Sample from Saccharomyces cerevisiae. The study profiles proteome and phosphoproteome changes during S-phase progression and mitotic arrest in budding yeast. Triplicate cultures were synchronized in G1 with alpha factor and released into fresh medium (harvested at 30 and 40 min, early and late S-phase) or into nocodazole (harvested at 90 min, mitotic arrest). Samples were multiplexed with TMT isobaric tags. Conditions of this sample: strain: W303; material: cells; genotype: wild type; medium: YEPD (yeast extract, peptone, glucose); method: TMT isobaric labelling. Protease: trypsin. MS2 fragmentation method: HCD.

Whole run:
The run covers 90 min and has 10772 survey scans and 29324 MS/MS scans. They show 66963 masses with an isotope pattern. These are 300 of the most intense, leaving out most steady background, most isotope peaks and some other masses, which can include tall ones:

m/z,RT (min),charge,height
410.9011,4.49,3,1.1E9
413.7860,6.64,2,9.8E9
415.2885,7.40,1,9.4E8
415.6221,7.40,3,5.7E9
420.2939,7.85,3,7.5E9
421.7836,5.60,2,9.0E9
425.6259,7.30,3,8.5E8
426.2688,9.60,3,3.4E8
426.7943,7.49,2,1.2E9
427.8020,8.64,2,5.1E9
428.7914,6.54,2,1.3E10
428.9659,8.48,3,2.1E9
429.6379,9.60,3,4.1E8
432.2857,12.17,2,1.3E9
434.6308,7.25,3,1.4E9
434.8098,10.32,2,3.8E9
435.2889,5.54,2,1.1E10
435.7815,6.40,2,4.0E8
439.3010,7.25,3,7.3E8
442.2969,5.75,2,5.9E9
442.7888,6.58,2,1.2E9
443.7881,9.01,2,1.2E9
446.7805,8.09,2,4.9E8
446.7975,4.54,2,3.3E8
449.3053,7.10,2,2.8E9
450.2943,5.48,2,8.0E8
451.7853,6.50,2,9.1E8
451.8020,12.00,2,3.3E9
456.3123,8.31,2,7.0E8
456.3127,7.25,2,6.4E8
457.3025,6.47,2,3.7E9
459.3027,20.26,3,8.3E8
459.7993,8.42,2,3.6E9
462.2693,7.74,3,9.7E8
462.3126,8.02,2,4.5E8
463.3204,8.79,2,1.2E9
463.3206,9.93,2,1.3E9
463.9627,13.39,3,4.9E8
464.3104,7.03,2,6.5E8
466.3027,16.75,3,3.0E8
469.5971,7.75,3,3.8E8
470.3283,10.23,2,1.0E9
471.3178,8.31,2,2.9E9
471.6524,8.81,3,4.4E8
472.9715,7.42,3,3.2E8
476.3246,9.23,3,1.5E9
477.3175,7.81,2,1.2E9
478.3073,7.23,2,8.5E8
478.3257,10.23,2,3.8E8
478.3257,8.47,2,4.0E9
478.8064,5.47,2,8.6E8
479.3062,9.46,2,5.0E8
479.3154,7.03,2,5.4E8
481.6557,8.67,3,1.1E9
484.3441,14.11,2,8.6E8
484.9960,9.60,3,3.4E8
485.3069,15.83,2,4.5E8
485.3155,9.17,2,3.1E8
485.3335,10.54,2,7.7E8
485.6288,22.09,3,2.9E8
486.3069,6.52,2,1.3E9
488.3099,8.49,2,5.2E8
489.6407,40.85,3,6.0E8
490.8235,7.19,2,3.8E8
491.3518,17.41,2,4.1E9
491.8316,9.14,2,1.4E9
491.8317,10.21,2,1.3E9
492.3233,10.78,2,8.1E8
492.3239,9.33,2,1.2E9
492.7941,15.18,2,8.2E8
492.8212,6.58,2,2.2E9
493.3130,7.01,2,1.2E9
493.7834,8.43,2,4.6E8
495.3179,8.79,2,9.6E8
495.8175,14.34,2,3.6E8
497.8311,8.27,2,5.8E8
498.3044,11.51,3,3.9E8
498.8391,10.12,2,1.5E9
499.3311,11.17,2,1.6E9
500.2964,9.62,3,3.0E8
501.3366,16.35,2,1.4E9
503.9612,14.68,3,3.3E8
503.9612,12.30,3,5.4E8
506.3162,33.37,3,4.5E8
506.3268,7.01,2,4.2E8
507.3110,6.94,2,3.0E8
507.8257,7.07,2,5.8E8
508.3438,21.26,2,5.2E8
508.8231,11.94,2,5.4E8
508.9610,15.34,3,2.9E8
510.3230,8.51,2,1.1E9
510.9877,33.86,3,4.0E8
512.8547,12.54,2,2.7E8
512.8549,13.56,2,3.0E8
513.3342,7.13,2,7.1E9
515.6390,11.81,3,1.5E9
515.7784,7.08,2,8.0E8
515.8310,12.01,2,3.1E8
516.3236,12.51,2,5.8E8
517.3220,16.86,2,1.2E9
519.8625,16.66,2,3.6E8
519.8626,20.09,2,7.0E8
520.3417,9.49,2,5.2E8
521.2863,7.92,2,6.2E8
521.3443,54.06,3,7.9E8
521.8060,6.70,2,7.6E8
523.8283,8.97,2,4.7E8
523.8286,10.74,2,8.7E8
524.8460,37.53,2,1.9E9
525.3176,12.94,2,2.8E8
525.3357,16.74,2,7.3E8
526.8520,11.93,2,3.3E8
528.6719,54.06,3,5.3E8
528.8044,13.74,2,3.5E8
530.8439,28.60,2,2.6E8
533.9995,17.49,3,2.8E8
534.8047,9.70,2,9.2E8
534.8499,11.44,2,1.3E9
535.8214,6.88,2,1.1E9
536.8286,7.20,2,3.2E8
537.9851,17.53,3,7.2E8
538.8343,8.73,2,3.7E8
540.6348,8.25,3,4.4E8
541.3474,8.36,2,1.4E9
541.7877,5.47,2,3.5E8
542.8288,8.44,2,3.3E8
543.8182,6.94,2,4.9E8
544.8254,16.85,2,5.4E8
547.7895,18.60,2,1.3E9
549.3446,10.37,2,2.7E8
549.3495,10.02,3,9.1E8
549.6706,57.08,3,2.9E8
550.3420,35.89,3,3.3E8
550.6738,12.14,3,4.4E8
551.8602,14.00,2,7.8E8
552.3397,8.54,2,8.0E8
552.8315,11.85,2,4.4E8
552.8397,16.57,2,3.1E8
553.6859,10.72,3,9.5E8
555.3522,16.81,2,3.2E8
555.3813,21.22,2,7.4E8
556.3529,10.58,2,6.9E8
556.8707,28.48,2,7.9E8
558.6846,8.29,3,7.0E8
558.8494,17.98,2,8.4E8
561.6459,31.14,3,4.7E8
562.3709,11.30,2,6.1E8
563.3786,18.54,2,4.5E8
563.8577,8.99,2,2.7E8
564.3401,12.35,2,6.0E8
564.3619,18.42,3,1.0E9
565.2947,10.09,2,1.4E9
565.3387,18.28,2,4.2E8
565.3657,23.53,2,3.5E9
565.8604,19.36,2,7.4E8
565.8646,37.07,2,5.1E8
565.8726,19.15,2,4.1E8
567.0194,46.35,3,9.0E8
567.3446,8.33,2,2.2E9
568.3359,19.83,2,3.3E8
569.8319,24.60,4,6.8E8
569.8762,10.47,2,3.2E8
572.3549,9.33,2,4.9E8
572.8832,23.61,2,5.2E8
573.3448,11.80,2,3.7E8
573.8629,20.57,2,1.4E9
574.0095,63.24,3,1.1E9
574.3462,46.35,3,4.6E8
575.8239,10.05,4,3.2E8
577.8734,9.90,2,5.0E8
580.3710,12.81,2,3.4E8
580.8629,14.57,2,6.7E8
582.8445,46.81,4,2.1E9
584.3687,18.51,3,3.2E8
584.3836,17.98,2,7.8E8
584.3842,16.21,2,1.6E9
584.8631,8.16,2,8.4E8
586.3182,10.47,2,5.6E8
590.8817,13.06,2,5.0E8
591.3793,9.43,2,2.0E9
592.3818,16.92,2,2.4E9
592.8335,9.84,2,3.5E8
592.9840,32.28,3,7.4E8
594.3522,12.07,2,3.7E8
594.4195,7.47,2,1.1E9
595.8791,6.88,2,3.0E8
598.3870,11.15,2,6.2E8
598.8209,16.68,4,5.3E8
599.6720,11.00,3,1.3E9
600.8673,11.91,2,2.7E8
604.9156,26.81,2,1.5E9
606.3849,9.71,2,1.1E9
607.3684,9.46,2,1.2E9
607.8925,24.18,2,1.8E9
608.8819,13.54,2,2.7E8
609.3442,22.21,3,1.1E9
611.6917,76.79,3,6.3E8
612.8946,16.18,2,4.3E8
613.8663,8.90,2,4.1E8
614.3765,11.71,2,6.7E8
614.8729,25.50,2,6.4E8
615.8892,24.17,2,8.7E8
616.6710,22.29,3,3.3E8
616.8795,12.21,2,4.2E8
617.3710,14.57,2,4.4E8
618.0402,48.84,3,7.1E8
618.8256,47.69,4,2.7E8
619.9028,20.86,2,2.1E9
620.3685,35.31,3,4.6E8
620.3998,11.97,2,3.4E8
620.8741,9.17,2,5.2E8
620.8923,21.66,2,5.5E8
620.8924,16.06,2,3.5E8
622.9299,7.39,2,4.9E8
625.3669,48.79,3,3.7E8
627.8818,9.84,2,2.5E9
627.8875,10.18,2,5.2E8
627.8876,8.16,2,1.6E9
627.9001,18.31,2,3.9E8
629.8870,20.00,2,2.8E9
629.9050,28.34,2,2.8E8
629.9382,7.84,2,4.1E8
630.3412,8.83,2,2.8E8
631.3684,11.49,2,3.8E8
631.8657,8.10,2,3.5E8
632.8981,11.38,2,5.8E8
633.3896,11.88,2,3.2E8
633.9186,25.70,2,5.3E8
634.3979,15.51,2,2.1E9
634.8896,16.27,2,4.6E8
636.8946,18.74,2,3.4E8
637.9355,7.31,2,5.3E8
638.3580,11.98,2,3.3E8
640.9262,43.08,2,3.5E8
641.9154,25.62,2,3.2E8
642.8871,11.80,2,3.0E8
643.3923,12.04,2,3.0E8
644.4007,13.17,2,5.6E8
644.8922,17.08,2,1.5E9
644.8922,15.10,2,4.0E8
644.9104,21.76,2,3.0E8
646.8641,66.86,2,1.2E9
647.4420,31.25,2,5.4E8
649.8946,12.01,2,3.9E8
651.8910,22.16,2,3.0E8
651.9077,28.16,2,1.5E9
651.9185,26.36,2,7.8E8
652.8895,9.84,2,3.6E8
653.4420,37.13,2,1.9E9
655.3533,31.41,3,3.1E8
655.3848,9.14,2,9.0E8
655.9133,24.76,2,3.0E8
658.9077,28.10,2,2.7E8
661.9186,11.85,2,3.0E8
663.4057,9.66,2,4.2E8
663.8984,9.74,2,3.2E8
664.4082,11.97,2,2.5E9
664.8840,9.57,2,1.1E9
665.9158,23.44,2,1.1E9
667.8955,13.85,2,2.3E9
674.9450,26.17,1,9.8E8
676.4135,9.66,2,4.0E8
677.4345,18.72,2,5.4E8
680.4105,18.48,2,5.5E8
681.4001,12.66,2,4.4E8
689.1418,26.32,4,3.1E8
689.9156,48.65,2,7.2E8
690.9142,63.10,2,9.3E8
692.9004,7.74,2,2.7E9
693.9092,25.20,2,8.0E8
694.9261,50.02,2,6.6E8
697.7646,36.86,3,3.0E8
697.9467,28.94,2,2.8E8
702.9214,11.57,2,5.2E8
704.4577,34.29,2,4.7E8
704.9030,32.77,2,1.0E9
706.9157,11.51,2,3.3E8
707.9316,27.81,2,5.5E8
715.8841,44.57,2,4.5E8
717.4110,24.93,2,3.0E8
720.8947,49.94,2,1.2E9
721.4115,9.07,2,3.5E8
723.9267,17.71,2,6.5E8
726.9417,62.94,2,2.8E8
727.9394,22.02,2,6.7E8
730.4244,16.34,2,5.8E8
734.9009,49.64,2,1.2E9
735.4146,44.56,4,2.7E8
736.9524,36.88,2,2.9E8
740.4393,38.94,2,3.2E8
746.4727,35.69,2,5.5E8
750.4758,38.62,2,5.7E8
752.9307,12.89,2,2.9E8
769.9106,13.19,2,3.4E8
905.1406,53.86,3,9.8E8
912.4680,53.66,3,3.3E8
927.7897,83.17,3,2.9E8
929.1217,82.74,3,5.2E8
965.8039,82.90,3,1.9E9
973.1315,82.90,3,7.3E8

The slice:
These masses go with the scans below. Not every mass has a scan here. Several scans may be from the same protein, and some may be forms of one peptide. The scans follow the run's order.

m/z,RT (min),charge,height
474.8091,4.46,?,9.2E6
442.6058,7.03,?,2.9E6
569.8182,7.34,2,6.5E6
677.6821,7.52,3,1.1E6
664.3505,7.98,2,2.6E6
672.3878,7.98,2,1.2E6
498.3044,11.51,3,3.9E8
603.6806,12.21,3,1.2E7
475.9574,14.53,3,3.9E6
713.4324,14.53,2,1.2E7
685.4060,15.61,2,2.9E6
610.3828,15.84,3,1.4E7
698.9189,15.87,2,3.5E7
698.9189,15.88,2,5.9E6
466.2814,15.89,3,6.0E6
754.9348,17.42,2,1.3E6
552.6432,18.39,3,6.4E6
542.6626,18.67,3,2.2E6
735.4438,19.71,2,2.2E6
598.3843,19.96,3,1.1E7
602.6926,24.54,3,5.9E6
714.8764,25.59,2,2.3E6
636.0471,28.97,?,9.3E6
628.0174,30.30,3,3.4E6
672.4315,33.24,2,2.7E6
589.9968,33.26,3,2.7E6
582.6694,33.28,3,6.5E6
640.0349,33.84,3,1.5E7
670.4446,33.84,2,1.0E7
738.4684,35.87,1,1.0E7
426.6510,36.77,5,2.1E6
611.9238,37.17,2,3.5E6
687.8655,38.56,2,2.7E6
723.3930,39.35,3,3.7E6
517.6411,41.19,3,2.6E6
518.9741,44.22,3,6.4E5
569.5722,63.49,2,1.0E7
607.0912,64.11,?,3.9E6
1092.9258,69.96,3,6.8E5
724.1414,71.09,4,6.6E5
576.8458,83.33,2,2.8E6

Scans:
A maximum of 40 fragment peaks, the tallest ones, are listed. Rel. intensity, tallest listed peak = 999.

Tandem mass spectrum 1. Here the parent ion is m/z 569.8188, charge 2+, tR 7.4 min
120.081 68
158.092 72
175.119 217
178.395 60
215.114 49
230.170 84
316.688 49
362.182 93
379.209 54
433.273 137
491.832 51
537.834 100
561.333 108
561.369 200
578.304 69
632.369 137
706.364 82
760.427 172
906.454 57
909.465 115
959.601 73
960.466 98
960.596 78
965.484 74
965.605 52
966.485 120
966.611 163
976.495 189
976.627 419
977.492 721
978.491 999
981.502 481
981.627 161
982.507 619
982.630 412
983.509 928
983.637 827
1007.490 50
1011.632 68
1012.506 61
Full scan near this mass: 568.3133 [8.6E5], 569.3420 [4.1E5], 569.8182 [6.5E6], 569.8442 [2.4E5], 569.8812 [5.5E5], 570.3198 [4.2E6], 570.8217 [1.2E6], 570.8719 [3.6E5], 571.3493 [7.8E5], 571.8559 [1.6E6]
Putative IDs: unknown

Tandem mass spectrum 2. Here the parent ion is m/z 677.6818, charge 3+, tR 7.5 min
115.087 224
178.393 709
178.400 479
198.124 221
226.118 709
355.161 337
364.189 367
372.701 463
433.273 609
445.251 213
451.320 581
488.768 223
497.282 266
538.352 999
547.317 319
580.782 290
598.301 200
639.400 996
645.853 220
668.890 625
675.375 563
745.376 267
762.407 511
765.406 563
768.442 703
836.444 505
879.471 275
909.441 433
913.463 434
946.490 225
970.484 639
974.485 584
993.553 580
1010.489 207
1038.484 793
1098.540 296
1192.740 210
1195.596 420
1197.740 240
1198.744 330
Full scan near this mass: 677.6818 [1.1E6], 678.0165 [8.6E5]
Putative IDs:
1) (+304.21)-QNQSM(+15.99)EPQETSK(+304.21) (prob. 0.99)
Protein: Transcription factor SPN1 (SPN1, Q06505)
Fragment ions: y2+ = 538.35, y3+ = 639.40, b6+ = 1038.48, internal PQ = 226.12, y4+ = 768.44, b1+ = 433.27, b6-CH4SO+ = 974.49, y1+ = 451.32, y6+ = 993.55, b3+ = 675.38, b4+ = 762.41, b5+ = 909.44, internal EPQ = 355.16, b2+ = 547.32, y5-NH3+ = 879.47, b4-NH3+ = 745.38, y6++ = 497.28, y6-NH3++ = 488.77, internal PQ-CO = 198.12, a6+ = 1010.49

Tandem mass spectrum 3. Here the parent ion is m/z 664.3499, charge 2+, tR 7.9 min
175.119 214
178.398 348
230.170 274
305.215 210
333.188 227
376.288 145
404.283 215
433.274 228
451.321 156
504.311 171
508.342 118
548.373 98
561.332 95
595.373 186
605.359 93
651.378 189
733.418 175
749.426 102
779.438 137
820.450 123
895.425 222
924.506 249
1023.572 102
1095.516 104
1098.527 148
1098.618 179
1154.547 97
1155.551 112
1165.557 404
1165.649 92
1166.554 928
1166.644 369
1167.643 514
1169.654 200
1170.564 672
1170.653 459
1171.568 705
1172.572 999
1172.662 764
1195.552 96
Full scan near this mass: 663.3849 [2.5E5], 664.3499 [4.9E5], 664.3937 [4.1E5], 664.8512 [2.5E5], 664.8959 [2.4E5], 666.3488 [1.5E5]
Putative IDs:
1) (+304.21)-QAFQSESAR (prob. 0.90)
Protein: Putative proline--tRNA ligase YHR020W (YHR020W, P38708)
Fragment ions: b1+ = 433.27, y3+ = 333.19, y8+ = 895.43, y1+ = 175.12, tag ion = 305.22, b3+ = 651.38, b2+ = 504.31, b4+ = 779.44

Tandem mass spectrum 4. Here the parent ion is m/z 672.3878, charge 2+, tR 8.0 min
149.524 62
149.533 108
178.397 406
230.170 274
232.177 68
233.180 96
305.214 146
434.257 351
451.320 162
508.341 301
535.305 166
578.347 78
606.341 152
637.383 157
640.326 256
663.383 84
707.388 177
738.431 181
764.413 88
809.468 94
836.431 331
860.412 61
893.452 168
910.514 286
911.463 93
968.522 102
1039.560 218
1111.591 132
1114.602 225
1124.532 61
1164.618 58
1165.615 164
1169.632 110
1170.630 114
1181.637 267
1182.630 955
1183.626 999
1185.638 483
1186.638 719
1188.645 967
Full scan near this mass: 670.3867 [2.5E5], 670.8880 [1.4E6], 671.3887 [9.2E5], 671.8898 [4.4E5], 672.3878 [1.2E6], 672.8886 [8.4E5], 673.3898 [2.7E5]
Putative IDs:
1) (+304.21)-ETATEGK(+304.21) (prob. 0.99)
Protein: Putative proline--tRNA ligase YHR020W (YHR020W, P38708)
Fragment ions: b1+ = 434.26, b5+ = 836.43, y2+ = 508.34, y6+ = 910.51, y4+ = 738.43, b4+ = 707.39, b6+ = 893.45, b2+ = 535.31, y1+ = 451.32, y3+ = 637.38, b3+ = 606.34, tag ion = 305.21, y5+ = 809.47, prec-H2O++ = 663.38, a3+ = 578.35

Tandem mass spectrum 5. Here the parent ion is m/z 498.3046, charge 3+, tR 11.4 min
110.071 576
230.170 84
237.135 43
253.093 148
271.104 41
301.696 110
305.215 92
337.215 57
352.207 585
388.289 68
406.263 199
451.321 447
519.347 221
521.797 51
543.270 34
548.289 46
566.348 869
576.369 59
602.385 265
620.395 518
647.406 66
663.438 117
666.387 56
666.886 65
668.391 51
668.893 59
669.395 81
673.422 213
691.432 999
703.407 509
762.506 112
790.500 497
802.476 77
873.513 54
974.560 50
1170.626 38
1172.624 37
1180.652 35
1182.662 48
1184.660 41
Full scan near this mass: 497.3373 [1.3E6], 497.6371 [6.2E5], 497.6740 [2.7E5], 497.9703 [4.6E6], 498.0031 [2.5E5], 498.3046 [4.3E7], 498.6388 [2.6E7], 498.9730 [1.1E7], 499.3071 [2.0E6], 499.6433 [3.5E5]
Putative IDs:
1) (+304.21)-TLTAVHDK(+304.21) (prob. 0.99)
Protein: Small ribosomal subunit protein eS7A (RPS7A, P26786) (or a close relative)
Fragment ions: b4+ = 691.43, y2+ = 566.35, y3++ = 352.21, imm. H = 110.07, b3+ = 620.40, y3+ = 703.41, b5+ = 790.50, y1+ = 451.32, b3-H2O+ = 602.39, b2+ = 519.35, b4-H2O+ = 673.42, b1+ = 406.26, internal HD = 253.09, a4+ = 663.44, a5+ = 762.51, tag ion = 305.22, y4+ = 802.48, y5+ = 873.51, b7++ = 521.80, y6+ = 974.56, internal VH = 237.14

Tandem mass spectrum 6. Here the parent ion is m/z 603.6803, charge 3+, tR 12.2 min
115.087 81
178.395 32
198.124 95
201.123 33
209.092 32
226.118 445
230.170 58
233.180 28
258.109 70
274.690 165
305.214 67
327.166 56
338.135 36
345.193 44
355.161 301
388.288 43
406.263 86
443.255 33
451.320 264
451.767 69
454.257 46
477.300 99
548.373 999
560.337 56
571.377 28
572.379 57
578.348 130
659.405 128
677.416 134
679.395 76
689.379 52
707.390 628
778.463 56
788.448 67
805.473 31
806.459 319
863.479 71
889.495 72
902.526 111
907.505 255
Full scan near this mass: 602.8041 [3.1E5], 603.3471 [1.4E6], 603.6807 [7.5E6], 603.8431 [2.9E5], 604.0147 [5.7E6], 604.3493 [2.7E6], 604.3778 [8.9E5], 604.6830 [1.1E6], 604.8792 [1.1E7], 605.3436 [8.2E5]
Putative IDs:
1) (+304.21)-TATEVTPQEPK(+304.21) (prob. 0.99)
Protein: DNA-directed RNA polymerases I and III subunit RPAC2 (RPC19, P28000)
Fragment ions: y2+ = 548.37, b4+ = 707.39, internal PQ = 226.12, b5+ = 806.46, internal PQE = 355.16, y1+ = 451.32, b6+ = 907.51, y2++ = 274.69, y3+ = 677.42, b3+ = 578.35, y3-H2O+ = 659.41, y5+ = 902.53, b2+ = 477.30, internal PQ-CO = 198.12, b1+ = 406.26, a4+ = 679.40, b6-H2O+ = 889.50, internal QE = 258.11, y5++ = 451.77, b5-H2O+ = 788.45, tag ion = 305.21, a5+ = 778.46, b3-H2O+ = 560.34, internal TPQ = 327.17, b4-H2O+ = 689.38, internal VT = 201.12, y5-NH3++ = 443.26, y4+ = 805.47

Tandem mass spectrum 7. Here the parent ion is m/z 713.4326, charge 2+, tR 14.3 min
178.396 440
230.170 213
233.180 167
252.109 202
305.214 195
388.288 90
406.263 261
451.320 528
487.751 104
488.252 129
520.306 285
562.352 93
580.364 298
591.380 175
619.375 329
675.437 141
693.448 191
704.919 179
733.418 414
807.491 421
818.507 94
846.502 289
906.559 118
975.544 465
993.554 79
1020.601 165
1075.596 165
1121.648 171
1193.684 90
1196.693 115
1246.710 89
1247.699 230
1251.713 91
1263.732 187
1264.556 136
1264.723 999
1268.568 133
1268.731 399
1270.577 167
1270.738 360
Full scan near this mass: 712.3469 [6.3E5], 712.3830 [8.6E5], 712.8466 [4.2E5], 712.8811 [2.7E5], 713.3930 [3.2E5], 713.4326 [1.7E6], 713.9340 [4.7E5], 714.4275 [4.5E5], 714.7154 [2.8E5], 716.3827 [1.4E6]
Putative IDs:
1) (+304.21)-TNVNLEK(+304.21) (prob. 0.99)
Protein: Altered inheritance of mitochondria protein 3 (AIM3, P38266)
Fragment ions: y1+ = 451.32, b6+ = 975.54, y4+ = 807.49, b4+ = 733.42, b3+ = 619.38, y2+ = 580.36, b5+ = 846.50, b2+ = 520.31, b1+ = 406.26, tag ion = 305.21, y3+ = 693.45, prec-NH3++ = 704.92, a3+ = 591.38, y6+ = 1020.60, y3-H2O+ = 675.44, y5+ = 906.56, a5+ = 818.51, y2-H2O+ = 562.35

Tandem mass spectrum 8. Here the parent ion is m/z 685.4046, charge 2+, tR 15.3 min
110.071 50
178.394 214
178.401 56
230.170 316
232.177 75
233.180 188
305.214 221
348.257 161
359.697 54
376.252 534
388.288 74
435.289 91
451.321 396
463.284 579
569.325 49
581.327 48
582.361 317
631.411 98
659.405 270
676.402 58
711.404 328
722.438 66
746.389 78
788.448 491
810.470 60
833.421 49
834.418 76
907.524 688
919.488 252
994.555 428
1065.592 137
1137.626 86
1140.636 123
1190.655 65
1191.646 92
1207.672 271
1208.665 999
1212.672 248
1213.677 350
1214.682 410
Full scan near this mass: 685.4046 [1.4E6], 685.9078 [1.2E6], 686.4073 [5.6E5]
Putative IDs:
1) (+304.21)-ASPVEMK(+304.21) (prob. 0.99)
Protein: Altered inheritance of mitochondria protein 3 (AIM3, P38266)
Fragment ions: y5+ = 907.52, b2+ = 463.28, b1+ = 376.25, b5+ = 788.45, y6+ = 994.56, y1+ = 451.32, y3+ = 711.40, y2+ = 582.36, b4+ = 659.41, b6+ = 919.49, tag ion = 305.21, a1+ = 348.26, a4+ = 631.41, a2+ = 435.29, y4+ = 810.47, prec-H2O++ = 676.40

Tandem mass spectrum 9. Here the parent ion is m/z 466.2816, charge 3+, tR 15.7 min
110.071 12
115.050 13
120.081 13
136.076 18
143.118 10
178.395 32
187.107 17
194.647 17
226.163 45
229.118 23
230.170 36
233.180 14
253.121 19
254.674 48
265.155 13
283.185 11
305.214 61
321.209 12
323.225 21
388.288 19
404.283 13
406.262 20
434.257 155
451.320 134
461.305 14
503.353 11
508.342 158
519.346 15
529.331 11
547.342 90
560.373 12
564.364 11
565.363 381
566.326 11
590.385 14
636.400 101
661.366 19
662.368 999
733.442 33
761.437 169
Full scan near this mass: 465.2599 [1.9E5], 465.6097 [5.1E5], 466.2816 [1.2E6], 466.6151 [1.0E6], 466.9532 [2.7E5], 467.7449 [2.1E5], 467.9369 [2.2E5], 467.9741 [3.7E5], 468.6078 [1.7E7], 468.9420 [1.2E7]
Putative IDs:
1) (+304.21)-EIDVAGGK(+304.21) (prob. 0.99)
Protein: Small ribosomal subunit protein eS7A (RPS7A, P26786)
Fragment ions: b3+ = 662.37, y3+ = 565.36, b4+ = 761.44, y2+ = 508.34, b1+ = 434.26, y1+ = 451.32, y4+ = 636.40, b2+ = 547.34, tag ion = 305.21, y2++ = 254.67, y1++ = 226.16, a4+ = 733.44, internal ID = 229.12, a1+ = 406.26, a2+ = 519.35, internal GG = 115.05, y3++ = 283.19, b2-H2O+ = 529.33

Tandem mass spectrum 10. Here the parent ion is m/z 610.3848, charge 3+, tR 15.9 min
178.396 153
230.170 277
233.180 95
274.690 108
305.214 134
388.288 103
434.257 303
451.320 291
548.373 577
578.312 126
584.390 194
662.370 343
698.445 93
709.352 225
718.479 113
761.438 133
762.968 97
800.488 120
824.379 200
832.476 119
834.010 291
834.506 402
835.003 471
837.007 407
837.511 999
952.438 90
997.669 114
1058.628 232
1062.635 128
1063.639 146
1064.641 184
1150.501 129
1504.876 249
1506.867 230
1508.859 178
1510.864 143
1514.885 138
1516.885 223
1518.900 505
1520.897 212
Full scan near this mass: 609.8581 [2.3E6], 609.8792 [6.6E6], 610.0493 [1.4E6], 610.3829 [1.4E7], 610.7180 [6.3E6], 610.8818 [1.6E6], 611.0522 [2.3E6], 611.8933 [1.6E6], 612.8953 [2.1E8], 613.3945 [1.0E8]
Compared with scan 9, this peptide measures about 432.31 Da heavier. Shared peaks include that scan's b1+, b3+, b4+ and y1+. Moved by the same mass: scan 9's y3+ to 997.67 (y4+ here).
Putative IDs:
1) (+304.21)-EIDVAGGK(+304.21)K(+304.21) (prob. 0.98)
Protein: Small ribosomal subunit protein eS7A (RPS7A, P26786)
Fragment ions: b3+ = 662.37, b1+ = 434.26, y1+ = 451.32, y6++ = 584.39, tag ion = 305.21, b4+ = 761.44, b5+ = 832.48, y4+ = 997.67, y8++ = 698.45

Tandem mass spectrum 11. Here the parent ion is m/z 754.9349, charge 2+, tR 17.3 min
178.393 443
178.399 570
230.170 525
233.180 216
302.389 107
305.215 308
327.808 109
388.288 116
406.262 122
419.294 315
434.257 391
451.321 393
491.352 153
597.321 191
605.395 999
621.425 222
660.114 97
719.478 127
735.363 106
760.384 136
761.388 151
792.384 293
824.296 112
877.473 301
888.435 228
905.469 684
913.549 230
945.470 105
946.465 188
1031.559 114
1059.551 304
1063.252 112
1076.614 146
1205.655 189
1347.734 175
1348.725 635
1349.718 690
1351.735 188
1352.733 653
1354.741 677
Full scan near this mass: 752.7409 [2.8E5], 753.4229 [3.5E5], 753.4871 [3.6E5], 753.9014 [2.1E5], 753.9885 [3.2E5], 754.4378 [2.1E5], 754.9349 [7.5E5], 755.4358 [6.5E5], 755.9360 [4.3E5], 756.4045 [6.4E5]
Putative IDs:
1) (+304.21)-EYYQGLK(+304.21) (prob. 0.98)
Protein: Large ribosomal subunit protein mL44 (MRPL3, P36516)
Fragment ions: y1+ = 451.32, b1+ = 434.26, tag ion = 305.22, b4+ = 888.44, y3+ = 621.43, b2+ = 597.32, b3+ = 760.38, a1+ = 406.26, b5+ = 945.47

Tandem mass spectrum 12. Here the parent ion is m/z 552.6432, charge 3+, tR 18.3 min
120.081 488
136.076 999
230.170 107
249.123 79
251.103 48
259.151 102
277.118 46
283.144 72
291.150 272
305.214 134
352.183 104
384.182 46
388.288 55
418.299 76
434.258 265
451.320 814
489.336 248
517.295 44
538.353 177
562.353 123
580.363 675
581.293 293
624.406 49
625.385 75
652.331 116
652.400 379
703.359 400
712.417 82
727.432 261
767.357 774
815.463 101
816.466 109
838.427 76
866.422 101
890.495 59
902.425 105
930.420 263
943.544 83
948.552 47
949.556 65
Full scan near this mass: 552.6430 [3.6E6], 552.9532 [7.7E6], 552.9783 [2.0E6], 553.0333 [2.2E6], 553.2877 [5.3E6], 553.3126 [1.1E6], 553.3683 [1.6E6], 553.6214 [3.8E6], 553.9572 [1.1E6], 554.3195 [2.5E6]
Putative IDs:
1) (+304.21)-LAYYESSSK(+304.21) (prob. 0.99)
Protein: Probable circularly permuted 1,3-beta-glucanase YJL171C (TOH1, P46992)
Fragment ions: imm. Y = 136.08, y1+ = 451.32, b3+ = 652.40, b2+ = 489.34, y2+ = 538.35, tag ion = 305.21, b4+ = 815.46, y4+ = 712.42, b1+ = 418.30, y3+ = 625.39, a3+ = 624.41
Another precursor seems to contribute: (+304.21)-EM(+15.99)ADYFEK(+304.21)/3 at m/z 552.95, with y2+ = 580.36, b2+ = 581.29, b3+ = 652.33, y3+ = 727.43, b4+ = 767.36, y4+ = 890.50, b5+ = 930.42

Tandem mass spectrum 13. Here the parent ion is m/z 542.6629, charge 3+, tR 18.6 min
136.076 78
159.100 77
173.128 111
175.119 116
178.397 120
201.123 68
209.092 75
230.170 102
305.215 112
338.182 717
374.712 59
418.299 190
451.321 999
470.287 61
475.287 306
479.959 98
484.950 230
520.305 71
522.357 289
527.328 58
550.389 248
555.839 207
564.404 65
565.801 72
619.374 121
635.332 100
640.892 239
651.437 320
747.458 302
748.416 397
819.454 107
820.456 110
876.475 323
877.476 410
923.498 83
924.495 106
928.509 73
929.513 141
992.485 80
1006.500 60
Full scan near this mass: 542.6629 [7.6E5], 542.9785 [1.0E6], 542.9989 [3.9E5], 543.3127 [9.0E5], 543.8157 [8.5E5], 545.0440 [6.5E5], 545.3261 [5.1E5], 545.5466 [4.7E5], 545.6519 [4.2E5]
Putative IDs:
1) (+304.21)-ISGGEAGVTVK(+304.21) (prob. 0.99)
Protein: Protein SSD1 (SSD1, P24276)
Fragment ions: y1+ = 451.32, b5+ = 748.42, b7+ = 876.48, y3+ = 651.44, y2+ = 550.39, b1+ = 418.30, b4+ = 619.37, tag ion = 305.22, b6+ M+1 = 820.46, b6+ = 819.45

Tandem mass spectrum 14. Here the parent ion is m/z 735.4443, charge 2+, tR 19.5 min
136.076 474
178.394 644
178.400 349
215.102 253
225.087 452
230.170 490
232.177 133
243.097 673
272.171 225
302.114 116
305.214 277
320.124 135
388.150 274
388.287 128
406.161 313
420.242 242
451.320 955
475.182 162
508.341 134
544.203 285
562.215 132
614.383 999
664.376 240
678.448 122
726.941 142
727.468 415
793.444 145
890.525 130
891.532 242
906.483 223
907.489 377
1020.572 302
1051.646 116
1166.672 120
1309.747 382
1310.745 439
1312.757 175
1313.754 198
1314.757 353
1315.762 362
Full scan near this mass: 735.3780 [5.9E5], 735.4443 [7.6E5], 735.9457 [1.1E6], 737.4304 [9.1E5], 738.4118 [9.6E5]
Putative IDs:
1) (+304.21)-DGTTLNIK(+304.21) (prob. 0.65)
2) none of these (prob. 0.35)
Protein: Small nuclear ribonucleoprotein-associated protein B (SMB1, P40018), if the peptide is right
Fragment ions: y1+ = 451.32, tag ion = 305.21, b1+ = 420.24, b6+ = 906.48, prec-NH3++ = 726.94, y3+ = 678.45

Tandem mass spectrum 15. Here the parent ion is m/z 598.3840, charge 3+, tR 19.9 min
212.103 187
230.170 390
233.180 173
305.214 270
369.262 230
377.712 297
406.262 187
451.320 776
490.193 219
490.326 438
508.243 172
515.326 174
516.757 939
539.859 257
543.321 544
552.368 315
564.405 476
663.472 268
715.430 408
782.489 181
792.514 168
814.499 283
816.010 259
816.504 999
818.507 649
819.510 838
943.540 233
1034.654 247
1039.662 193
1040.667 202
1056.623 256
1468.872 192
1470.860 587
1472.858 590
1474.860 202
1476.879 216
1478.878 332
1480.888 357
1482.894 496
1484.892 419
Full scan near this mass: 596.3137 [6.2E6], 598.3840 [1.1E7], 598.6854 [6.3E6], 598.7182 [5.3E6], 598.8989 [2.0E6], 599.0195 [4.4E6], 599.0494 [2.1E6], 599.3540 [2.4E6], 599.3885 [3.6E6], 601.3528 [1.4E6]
Putative IDs:
1) (+304.21)-K(+304.21)IEVYTK(+304.21) (prob. 0.99)
Protein: Ribonucleases P/MRP protein subunit POP7 (POP7, P38291)
Fragment ions: y1+ = 451.32, b3++ = 490.33, y3+ = 715.43, y2+ = 552.37, y4+ = 814.50, tag ion = 305.21, b4++ = 539.86, y6+ = 1056.62, y5+ = 943.54, b1++ = 369.26

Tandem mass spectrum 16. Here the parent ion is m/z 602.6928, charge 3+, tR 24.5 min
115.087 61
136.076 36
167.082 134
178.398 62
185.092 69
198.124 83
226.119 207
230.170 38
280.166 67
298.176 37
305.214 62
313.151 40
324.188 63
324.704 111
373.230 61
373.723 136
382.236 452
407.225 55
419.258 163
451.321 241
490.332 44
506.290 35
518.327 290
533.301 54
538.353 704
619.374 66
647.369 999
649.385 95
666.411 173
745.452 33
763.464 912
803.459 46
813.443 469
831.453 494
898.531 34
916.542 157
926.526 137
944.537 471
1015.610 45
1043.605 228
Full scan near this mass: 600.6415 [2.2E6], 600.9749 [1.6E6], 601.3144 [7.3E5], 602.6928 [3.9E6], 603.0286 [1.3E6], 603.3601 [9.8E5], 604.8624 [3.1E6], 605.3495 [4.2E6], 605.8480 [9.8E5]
Putative IDs:
1) (+304.21)-NVEPSLVPQSK(+304.21) (prob. 0.99)
Protein: Altered inheritance of mitochondria protein 3 (AIM3, P38266)
Fragment ions: b3+ = 647.37, y4+ = 763.46, y2+ = 538.35, b5+ = 831.45, b6+ = 944.54, b5-H2O+ = 813.44, y4++ = 382.24, b2+ = 518.33, y1+ = 451.32, b7+ = 1043.61, internal PQ = 226.12, y3+ = 666.41, b1+ = 419.26, a6+ = 916.54, b6-H2O+ = 926.53, y4-NH3++ = 373.72, internal PS-H2O = 167.08, y3-H2O++ = 324.70, y3-NH3+ = 649.39, internal PQ-CO = 198.12, internal PS = 185.09, internal PSL-H2O = 280.17, a3+ = 619.37, tag ion = 305.21, y4-H2O++ = 373.23, a5+ = 803.46, a7+ = 1015.61, a2+ = 490.33, internal PQS = 313.15, internal PSL = 298.18, y4-H2O+ = 745.45

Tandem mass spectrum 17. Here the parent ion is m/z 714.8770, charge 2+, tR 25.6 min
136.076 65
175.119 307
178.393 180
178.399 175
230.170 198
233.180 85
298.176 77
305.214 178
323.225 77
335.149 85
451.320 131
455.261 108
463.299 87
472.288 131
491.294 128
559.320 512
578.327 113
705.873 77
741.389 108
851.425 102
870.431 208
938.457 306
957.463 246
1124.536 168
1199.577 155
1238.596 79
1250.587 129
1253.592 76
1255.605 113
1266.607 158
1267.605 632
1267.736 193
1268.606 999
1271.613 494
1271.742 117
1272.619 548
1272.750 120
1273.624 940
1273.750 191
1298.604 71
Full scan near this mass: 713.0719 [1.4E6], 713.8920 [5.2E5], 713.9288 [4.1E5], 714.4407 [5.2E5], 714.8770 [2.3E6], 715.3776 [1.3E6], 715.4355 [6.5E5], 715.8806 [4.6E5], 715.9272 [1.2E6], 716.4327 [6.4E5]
Putative IDs:
1) (+304.21)-WSYESPLSR (prob. 0.99)
Protein: Nuclear fusion protein FUS1 (FUS1, P11710)
Fragment ions: y5+ = 559.32, y1+ = 175.12, y8+ = 938.46, b5+ = 957.46, b4+ = 870.43, tag ion = 305.21, y4+ = 472.29, b1+ = 491.29, b2+ = 578.33, y4-NH3+ = 455.26, b3+ = 741.39, y7+ = 851.43, a1+ = 463.30, prec-H2O++ = 705.87, internal SPL = 298.18, imm. Y = 136.08

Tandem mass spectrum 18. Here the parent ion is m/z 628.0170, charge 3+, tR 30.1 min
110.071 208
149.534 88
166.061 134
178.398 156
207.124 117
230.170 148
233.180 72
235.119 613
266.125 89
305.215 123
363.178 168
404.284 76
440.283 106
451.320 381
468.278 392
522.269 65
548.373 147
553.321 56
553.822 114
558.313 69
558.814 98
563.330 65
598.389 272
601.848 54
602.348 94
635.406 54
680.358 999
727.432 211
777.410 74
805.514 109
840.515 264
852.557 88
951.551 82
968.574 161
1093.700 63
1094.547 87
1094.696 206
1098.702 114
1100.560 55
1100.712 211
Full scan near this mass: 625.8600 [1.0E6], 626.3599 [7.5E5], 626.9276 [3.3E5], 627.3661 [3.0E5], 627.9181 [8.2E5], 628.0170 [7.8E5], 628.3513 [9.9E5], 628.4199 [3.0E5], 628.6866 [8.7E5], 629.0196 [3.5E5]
Putative IDs:
1) (+304.21)-YPDPHQLEFK(+304.21) (prob. 0.99)
Protein: Histidinol-phosphate aminotransferase (HIS5, P07172)
Fragment ions: b3+ = 680.36, internal PH = 235.12, b1+ = 468.28, y1+ = 451.32, y2+ = 598.39, y4+ = 840.52, y3+ = 727.43, imm. H = 110.07, internal PHQ = 363.18, y5+ = 968.57, tag ion = 305.22, internal PH-CO = 207.12, a1+ = 440.28, internal HQ = 266.13, y5-NH3+ = 951.55, b4+ = 777.41, y6++ = 553.32, y7++ = 601.85

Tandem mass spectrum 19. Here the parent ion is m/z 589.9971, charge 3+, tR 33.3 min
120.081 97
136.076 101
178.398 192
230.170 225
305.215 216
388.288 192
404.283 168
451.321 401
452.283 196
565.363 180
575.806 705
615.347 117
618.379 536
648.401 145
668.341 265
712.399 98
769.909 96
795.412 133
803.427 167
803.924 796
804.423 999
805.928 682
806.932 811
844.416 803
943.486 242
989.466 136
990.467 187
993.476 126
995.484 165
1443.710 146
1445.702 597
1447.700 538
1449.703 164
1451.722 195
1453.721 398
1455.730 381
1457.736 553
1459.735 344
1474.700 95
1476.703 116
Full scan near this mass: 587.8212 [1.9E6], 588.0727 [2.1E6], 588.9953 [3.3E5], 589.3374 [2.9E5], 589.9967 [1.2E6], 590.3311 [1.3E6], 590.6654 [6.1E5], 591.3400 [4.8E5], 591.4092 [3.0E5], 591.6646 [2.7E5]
Putative IDs: unidentified

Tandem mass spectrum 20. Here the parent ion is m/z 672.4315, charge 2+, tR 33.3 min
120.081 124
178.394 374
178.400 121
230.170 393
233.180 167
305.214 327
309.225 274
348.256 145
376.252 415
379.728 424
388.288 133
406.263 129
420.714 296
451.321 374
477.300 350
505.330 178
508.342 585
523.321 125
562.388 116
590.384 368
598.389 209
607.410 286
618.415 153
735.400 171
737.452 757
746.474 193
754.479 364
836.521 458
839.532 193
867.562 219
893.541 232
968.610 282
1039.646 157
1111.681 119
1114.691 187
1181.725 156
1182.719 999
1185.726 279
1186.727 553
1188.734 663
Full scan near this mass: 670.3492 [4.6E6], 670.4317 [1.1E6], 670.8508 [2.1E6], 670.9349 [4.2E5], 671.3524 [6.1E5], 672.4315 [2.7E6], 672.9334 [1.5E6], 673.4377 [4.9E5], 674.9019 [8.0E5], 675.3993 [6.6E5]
Putative IDs:
1) (+304.21)-ATLFVGK(+304.21) (prob. 0.99)
Protein: Chromosome transmission fidelity protein 8 (CTF8, P38877)
Fragment ions: b4+ = 737.45, y2+ = 508.34, b5+ = 836.52, b1+ = 376.25, y1+ = 451.32, b3+ = 590.38, y4+ = 754.48, b2+ = 477.30, tag ion = 305.21, y3+ = 607.41, y6+ = 968.61, b6+ = 893.54, y5+ = 867.56, a1+ = 348.26, imm. F = 120.08, a3+ = 562.39

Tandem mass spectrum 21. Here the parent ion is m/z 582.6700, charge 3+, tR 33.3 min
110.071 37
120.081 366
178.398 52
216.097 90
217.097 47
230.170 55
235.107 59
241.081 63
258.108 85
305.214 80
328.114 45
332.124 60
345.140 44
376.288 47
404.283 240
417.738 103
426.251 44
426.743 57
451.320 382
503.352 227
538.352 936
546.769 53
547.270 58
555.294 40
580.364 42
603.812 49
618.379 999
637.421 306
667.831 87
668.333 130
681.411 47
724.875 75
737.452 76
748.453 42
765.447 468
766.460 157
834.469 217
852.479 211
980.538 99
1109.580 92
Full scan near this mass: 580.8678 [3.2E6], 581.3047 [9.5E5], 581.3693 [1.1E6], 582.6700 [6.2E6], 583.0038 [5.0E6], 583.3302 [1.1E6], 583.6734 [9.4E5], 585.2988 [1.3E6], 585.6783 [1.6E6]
Putative IDs:
1) (+304.21)-VVDFSQEVSK(+304.21) (prob. 0.99)
Protein: Putative proline--tRNA ligase YHR020W (YHR020W, P38708)
Fragment ions: b3+ = 618.38, y2+ = 538.35, b4+ = 765.45, y1+ = 451.32, imm. F = 120.08, y3+ = 637.42, b1+ = 404.28, b2+ = 503.35, b5-H2O+ = 834.47, b5+ = 852.48, y4+ = 766.46, b6+ = 980.54, b7+ = 1109.58, internal SQ = 216.10, internal QE = 258.11, tag ion = 305.21, a4+ = 737.45, internal FS = 235.11, a1+ = 376.29, internal FS-H2O = 217.10, internal SQE = 345.14, y4-H2O+ = 748.45

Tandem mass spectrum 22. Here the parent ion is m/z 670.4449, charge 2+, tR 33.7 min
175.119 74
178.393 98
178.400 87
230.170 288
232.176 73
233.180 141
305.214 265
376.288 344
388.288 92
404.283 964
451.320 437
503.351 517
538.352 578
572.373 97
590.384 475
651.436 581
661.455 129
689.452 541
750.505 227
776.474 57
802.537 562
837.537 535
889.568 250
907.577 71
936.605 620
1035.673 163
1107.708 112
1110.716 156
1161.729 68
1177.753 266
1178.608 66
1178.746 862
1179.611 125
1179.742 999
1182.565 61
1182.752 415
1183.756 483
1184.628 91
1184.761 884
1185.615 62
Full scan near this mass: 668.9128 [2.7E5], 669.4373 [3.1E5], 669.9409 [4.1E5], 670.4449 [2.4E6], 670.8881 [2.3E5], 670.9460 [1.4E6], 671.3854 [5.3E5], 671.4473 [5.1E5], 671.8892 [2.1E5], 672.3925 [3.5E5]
Putative IDs:
1) (+304.21)-VVSVLSK(+304.21) (prob. 0.99)
Protein: Transcription factor SPN1 (SPN1, Q06505)
Fragment ions: b1+ = 404.28, y6+ = 936.61, y3+ = 651.44, y2+ = 538.35, b5+ = 802.54, b4+ = 689.45, y5+ = 837.54, b2+ = 503.35, b3+ = 590.38, y1+ = 451.32, a1+ = 376.29, tag ion = 305.21, b6+ = 889.57, y4+ = 750.51, a4+ = 661.46, b3-H2O+ = 572.37

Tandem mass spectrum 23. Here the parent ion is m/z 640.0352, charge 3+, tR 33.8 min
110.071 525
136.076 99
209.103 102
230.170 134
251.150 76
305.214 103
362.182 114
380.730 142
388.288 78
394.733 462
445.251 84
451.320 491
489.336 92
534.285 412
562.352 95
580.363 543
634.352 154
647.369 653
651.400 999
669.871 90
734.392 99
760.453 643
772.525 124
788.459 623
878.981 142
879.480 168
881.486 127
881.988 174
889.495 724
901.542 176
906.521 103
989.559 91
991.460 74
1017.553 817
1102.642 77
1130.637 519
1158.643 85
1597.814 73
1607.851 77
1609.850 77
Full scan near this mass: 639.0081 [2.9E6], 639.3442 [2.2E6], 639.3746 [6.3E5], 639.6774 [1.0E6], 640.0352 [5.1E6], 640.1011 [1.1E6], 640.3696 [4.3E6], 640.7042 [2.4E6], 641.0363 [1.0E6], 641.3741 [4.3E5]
Putative IDs:
1) (+304.21)-NDLLEQLHAEK(+304.21) (prob. 0.99)
Protein: Ribose-5-phosphate isomerase (RKI1, Q12189)
Fragment ions: y3+ = 651.40, b6+ = 1017.55, b5+ = 889.50, b3+ = 647.37, b4+ = 760.45, y4+ = 788.46, y2+ = 580.36, imm. H = 110.07, b7+ = 1130.64, y1+ = 451.32, y4++ = 394.73, b2+ = 534.29, y5+ = 901.54, b8++ = 634.35, tag ion = 305.21, internal HA = 209.10, b10++ = 734.39, y2-H2O+ = 562.35, a6+ = 989.56, b9++ = 669.87, y7+ = 1158.64, a7+ = 1102.64, internal LH = 251.15

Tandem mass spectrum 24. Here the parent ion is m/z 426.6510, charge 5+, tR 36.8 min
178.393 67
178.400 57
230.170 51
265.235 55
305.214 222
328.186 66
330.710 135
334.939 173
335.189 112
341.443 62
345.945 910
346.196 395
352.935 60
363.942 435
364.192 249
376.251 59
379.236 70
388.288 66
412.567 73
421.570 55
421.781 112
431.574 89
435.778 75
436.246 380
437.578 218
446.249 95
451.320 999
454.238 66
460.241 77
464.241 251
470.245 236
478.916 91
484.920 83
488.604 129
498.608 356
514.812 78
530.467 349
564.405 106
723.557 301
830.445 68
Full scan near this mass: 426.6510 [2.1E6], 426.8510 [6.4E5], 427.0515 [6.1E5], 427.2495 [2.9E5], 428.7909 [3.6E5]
Putative IDs: no confident match

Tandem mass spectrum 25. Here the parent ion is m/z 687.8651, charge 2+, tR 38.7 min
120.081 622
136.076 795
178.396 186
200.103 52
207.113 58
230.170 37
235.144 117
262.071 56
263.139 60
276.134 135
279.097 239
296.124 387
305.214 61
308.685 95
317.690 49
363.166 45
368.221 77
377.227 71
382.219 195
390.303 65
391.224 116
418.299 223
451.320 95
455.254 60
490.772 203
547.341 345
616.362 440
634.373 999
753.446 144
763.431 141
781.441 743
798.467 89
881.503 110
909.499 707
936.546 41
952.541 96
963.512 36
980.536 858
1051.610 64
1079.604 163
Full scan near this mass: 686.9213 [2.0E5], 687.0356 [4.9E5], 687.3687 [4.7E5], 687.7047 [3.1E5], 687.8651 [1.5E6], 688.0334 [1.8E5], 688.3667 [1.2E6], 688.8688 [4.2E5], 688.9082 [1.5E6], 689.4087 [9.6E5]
Putative IDs:
1) (+304.21)-LESFQAVYN (prob. 0.99)
Protein: Small ribosomal subunit protein eS7A (RPS7A, P26786) (or a close relative)
Fragment ions: b3+ = 634.37, b6+ = 980.54, imm. Y = 136.08, b4+ = 781.44, b5+ = 909.50, imm. F = 120.08, b3-H2O+ = 616.36, y2+ = 296.12, b2+ = 547.34, y2-NH3+ = 279.10, b1+ = 418.30, b7+ = 1079.60, a4+ = 753.45, b4-H2O+ = 763.43, internal FQ = 276.13, internal VY-CO = 235.14, a5+ = 881.50, a6+ = 952.54, a1+ = 390.30, a7+ = 1051.61, tag ion = 305.21, internal VY = 263.14, internal QA = 200.10, internal SFQ = 363.17, b6-NH3+ = 963.51

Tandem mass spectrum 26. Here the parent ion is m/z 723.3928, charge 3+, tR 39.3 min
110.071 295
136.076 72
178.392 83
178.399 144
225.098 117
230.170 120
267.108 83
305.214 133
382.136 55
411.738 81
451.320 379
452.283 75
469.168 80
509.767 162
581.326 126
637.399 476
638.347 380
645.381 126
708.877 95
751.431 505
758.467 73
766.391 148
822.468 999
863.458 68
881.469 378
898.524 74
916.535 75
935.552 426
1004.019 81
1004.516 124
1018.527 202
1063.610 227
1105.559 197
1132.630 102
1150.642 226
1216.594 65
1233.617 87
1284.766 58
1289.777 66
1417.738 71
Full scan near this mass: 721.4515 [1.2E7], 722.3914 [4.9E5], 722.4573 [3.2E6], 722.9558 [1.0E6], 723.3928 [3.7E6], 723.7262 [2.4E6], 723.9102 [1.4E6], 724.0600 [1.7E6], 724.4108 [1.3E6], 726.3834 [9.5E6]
Putative IDs:
1) (+304.21)-FEGIAIQSHEDWK(+304.21) (prob. 0.99)
Protein: NADP-dependent alcohol dehydrogenase 6 (ADH6, Q04894)
Fragment ions: b5+ = 822.47, b4+ = 751.43, y2+ = 637.40, b6+ = 935.55, b3+ = 638.35, y1+ = 451.32, y4+ = 881.47, imm. H = 110.07, b7+ = 1063.61, b8+ = 1150.64, y5+ = 1018.53, y6+ = 1105.56, y5++ = 509.77, b11++ = 766.39, tag ion = 305.21, b2+ = 581.33, internal SH = 225.10, b8-H2O+ = 1132.63, b10++ = 708.88, y7+ = 1233.62, internal HE = 267.11, internal SHED = 469.17, b1+ = 452.28, y9+ = 1417.74, y4-H2O+ = 863.46, y7-NH3+ = 1216.59, internal HED = 382.14

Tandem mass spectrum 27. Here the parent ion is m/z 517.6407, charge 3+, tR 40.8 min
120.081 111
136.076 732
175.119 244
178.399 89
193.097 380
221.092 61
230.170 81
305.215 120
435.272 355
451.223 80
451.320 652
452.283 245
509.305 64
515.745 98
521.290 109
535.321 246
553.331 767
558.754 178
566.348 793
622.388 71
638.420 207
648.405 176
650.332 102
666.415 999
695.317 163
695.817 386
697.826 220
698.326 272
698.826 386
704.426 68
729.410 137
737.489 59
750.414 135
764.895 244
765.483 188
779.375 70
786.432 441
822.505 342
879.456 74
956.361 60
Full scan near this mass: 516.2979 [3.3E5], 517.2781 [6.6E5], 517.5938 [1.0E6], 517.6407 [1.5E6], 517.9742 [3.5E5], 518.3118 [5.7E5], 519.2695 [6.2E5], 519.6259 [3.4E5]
Putative IDs:
1) (+304.21)-FTLVGYDK(+304.21) (prob. 0.99)
Protein: NADP-dependent alcohol dehydrogenase 6 (ADH6, Q04894)
Fragment ions: b3+ = 666.42, y2+ = 566.35, b2+ = 553.33, imm. Y = 136.08, y1+ = 451.32, y4+ = 786.43, internal GY-CO = 193.10, b5+ = 822.51, b2-H2O+ = 535.32, b1+ = 452.28, a3+ = 638.42, b4+ = 765.48, b3-H2O+ = 648.41, y3+ = 729.41, tag ion = 305.22, imm. F = 120.08, internal GY = 221.09, a4+ = 737.49

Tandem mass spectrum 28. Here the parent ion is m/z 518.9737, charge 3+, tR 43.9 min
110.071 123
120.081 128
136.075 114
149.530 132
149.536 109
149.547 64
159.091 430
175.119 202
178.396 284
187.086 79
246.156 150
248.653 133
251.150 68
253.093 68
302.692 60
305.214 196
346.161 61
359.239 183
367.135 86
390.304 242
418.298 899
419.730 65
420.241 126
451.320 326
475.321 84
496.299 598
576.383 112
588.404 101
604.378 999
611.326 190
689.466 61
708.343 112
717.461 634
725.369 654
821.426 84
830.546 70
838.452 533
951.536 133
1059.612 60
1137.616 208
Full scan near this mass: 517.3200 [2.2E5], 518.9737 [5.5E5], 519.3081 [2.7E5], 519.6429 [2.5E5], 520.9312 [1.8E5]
Putative IDs:
1) (+304.21)-IWLLNDHIAR (prob. 0.99)
Protein: Probable circularly permuted 1,3-beta-glucanase YJL171C (TOH1, P46992)
Fragment ions: b2+ = 604.38, b1+ = 418.30, y6+ = 725.37, b3+ = 717.46, y4+ = 496.30, y7+ = 838.45, imm. W = 159.09, a1+ = 390.30, y9+ = 1137.62, y1+ = 175.12, tag ion = 305.21, y5+ = 611.33, y3+ = 359.24, y2+ = 246.16, y4++ = 248.65, y8+ = 951.54, imm. H = 110.07, a2+ = 576.38, y6-NH3+ = 708.34, internal NDH = 367.14, y7-NH3+ = 821.43, b4+ = 830.55, internal HI = 251.15, internal DH = 253.09, y7++ = 419.73, a3+ = 689.47, b6+ = 1059.61

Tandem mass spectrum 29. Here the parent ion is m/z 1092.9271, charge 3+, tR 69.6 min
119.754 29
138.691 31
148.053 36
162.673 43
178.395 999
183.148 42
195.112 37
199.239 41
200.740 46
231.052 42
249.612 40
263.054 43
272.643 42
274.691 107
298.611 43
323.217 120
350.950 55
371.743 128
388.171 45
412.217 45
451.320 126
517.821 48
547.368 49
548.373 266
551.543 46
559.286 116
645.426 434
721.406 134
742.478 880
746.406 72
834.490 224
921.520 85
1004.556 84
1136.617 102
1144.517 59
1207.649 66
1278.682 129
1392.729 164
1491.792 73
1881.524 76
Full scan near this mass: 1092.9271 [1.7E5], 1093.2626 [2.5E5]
Putative IDs:
1) (+304.21)-TESVLSTNAANVQEDPISNFLPPPK(+304.21) (prob. 0.99)
Protein: Altered inheritance of mitochondria protein 3 (AIM3, P38266)
Fragment ions: y4+ = 742.48, y3+ = 645.43, y2+ = 548.37, b5+ = 834.49, b11+ = 1392.73, b4+ = 721.41, b10+ = 1278.68, y4++ = 371.74, y1+ = 451.32, y3++ = 323.22, internal PISNF = 559.29, y2++ = 274.69, b8+ = 1136.62, b6+ = 921.52, b7-H2O+ = 1004.56, b12+ = 1491.79, b9+ = 1207.65, internal PISN = 412.22, internal PP = 195.11

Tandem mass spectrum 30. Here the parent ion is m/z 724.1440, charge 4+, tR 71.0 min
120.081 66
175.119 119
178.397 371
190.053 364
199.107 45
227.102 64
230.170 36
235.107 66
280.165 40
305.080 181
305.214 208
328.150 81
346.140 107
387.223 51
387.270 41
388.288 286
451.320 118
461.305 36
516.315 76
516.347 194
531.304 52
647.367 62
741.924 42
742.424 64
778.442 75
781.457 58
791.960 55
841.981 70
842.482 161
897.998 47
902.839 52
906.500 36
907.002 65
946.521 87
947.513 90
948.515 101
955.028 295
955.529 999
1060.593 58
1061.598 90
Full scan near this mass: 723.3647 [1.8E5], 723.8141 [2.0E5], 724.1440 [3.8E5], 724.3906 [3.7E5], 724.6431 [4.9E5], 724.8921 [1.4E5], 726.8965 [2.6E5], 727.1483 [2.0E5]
Putative IDs:
1) (+42.01)-M(+15.99)DFTK(+304.21)PETVLNLQNIRDELVR (prob. 0.90)
Protein: Chorismate mutase (ARO7, P32178)
Fragment ions: b1+ = 190.05, y16++ = 955.03, tag ion = 305.21, b2+ = 305.08, y1+ = 175.12, y16-NH3++ = 946.52, internal PET = 328.15, y4+ = 516.32, y14++ = 841.98, imm. F = 120.08, y15++ M+1 = 907.00, y12++ M+1 = 742.42, y12++ = 741.92, y3+ = 387.27, y15++ = 906.50

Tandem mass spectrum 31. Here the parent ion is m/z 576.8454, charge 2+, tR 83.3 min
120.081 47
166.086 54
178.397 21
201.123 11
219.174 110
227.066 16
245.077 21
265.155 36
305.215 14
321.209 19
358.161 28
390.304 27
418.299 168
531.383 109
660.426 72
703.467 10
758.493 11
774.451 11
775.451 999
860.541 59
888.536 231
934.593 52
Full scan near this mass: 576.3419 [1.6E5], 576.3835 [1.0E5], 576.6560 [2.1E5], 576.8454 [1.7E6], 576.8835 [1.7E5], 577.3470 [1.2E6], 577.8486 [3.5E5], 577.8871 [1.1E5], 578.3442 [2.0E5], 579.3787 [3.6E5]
Putative IDs:
1) (+304.21)-ILEDLVF (prob. 0.99)
Protein: Small ribosomal subunit protein eS7A (RPS7A, P26786)
Fragment ions: b4+ = 775.45, b5+ = 888.54, b1+ = 418.30, b2+ = 531.38, b3+ = 660.43, a5+ = 860.54, y1+ = 166.09, imm. F = 120.08, y2+ = 265.16, internal LED = 358.16, a1+ = 390.30, internal ED = 245.08, internal ED-H2O = 227.07, tag ion = 305.22

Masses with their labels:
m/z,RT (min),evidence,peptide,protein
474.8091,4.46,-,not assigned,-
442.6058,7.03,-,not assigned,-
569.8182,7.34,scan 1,not assigned,-
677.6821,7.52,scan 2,(+304.21)-QNQSM(+15.99)EPQETSK(+304.21),SPN1
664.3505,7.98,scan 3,(+304.21)-QAFQSESAR,YHR020W
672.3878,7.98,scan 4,(+304.21)-ETATEGK(+304.21),YHR020W
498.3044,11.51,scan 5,(+304.21)-TLTAVHDK(+304.21),RPS7A (or a close relative)
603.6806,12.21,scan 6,(+304.21)-TATEVTPQEPK(+304.21),RPC19
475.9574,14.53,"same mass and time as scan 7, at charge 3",(+304.21)-TNVNLEK(+304.21),AIM3
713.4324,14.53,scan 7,(+304.21)-TNVNLEK(+304.21),AIM3
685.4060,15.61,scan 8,(+304.21)-ASPVEMK(+304.21),AIM3
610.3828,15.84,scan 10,(+304.21)-EIDVAGGK(+304.21)K(+304.21),RPS7A
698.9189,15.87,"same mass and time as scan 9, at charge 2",(+304.21)-EIDVAGGK(+304.21),RPS7A
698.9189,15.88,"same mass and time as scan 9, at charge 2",(+304.21)-EIDVAGGK(+304.21),RPS7A
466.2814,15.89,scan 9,(+304.21)-EIDVAGGK(+304.21),RPS7A
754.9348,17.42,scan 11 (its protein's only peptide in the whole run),(+304.21)-EYYQGLK(+304.21),MRPL3 (rests on one peptide)
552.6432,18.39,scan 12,(+304.21)-LAYYESSSK(+304.21),TOH1
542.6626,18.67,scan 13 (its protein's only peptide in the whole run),(+304.21)-ISGGEAGVTVK(+304.21),SSD1 (rests on one peptide)
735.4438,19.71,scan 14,(+304.21)-DGTTLNIK(+304.21) (uncertain),"SMB1, if the peptide is right"
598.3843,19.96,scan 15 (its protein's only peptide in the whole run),(+304.21)-K(+304.21)IEVYTK(+304.21),POP7 (rests on one peptide)
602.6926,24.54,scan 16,(+304.21)-NVEPSLVPQSK(+304.21),AIM3
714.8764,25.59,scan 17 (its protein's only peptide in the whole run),(+304.21)-WSYESPLSR,FUS1 (rests on one peptide)
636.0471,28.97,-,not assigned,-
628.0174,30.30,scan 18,(+304.21)-YPDPHQLEFK(+304.21),HIS5
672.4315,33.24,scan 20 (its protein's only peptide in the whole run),(+304.21)-ATLFVGK(+304.21),CTF8 (rests on one peptide)
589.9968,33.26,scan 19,not assigned,-
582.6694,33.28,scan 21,(+304.21)-VVDFSQEVSK(+304.21),YHR020W
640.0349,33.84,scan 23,(+304.21)-NDLLEQLHAEK(+304.21),RKI1
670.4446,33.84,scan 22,(+304.21)-VVSVLSK(+304.21),SPN1
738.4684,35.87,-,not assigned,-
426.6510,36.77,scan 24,not assigned,-
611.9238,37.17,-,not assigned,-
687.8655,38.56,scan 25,(+304.21)-LESFQAVYN,RPS7A (or a close relative)
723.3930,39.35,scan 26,(+304.21)-FEGIAIQSHEDWK(+304.21),ADH6
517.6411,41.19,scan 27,(+304.21)-FTLVGYDK(+304.21),ADH6
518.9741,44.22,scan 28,(+304.21)-IWLLNDHIAR,TOH1
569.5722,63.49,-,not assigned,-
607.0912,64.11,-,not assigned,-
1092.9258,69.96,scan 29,(+304.21)-TESVLSTNAANVQEDPISNFLPPPK(+304.21),AIM3
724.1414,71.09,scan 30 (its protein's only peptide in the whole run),(+42.01)-M(+15.99)DFTK(+304.21)PETVLNLQNIRDELVR,ARO7 (rests on one peptide)
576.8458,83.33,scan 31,(+304.21)-ILEDLVF,RPS7A

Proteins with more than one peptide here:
- Scans 2 and 22: 2 peptides of Transcription factor SPN1 (SPN1, Q06505). These scans cover residues 37-48 and 199-205 of its 410 residues.
- Scans 3, 4 and 21: 3 peptides of Putative proline--tRNA ligase YHR020W (YHR020W, P38708). These scans cover residues 76-84 and 141-157 of its 688 residues.
- Scans 5, 9, 10, 25 and 31: 5 peptides of Small ribosomal subunit protein eS7A (RPS7A, P26786). These scans cover residues 48-56, 117-131 and 166-174 of its 190 residues. 2 of the peptides could also come from a close relative.
- Scans 7, 8, 16 and 29: 4 peptides of Altered inheritance of mitochondria protein 3 (AIM3, P38266). These scans cover residues 568-592, 607-613, 627-637 and 826-832 of its 947 residues.
- Scans 12 and 28: 2 peptides of Probable circularly permuted 1,3-beta-glucanase YJL171C (TOH1, P46992). These scans cover residues 110-118 and 231-240 of its 396 residues.
- Scans 26 and 27: 2 peptides of NADP-dependent alcohol dehydrogenase 6 (ADH6, Q04894). These scans cover residues 7-19 and 349-356 of its 360 residues.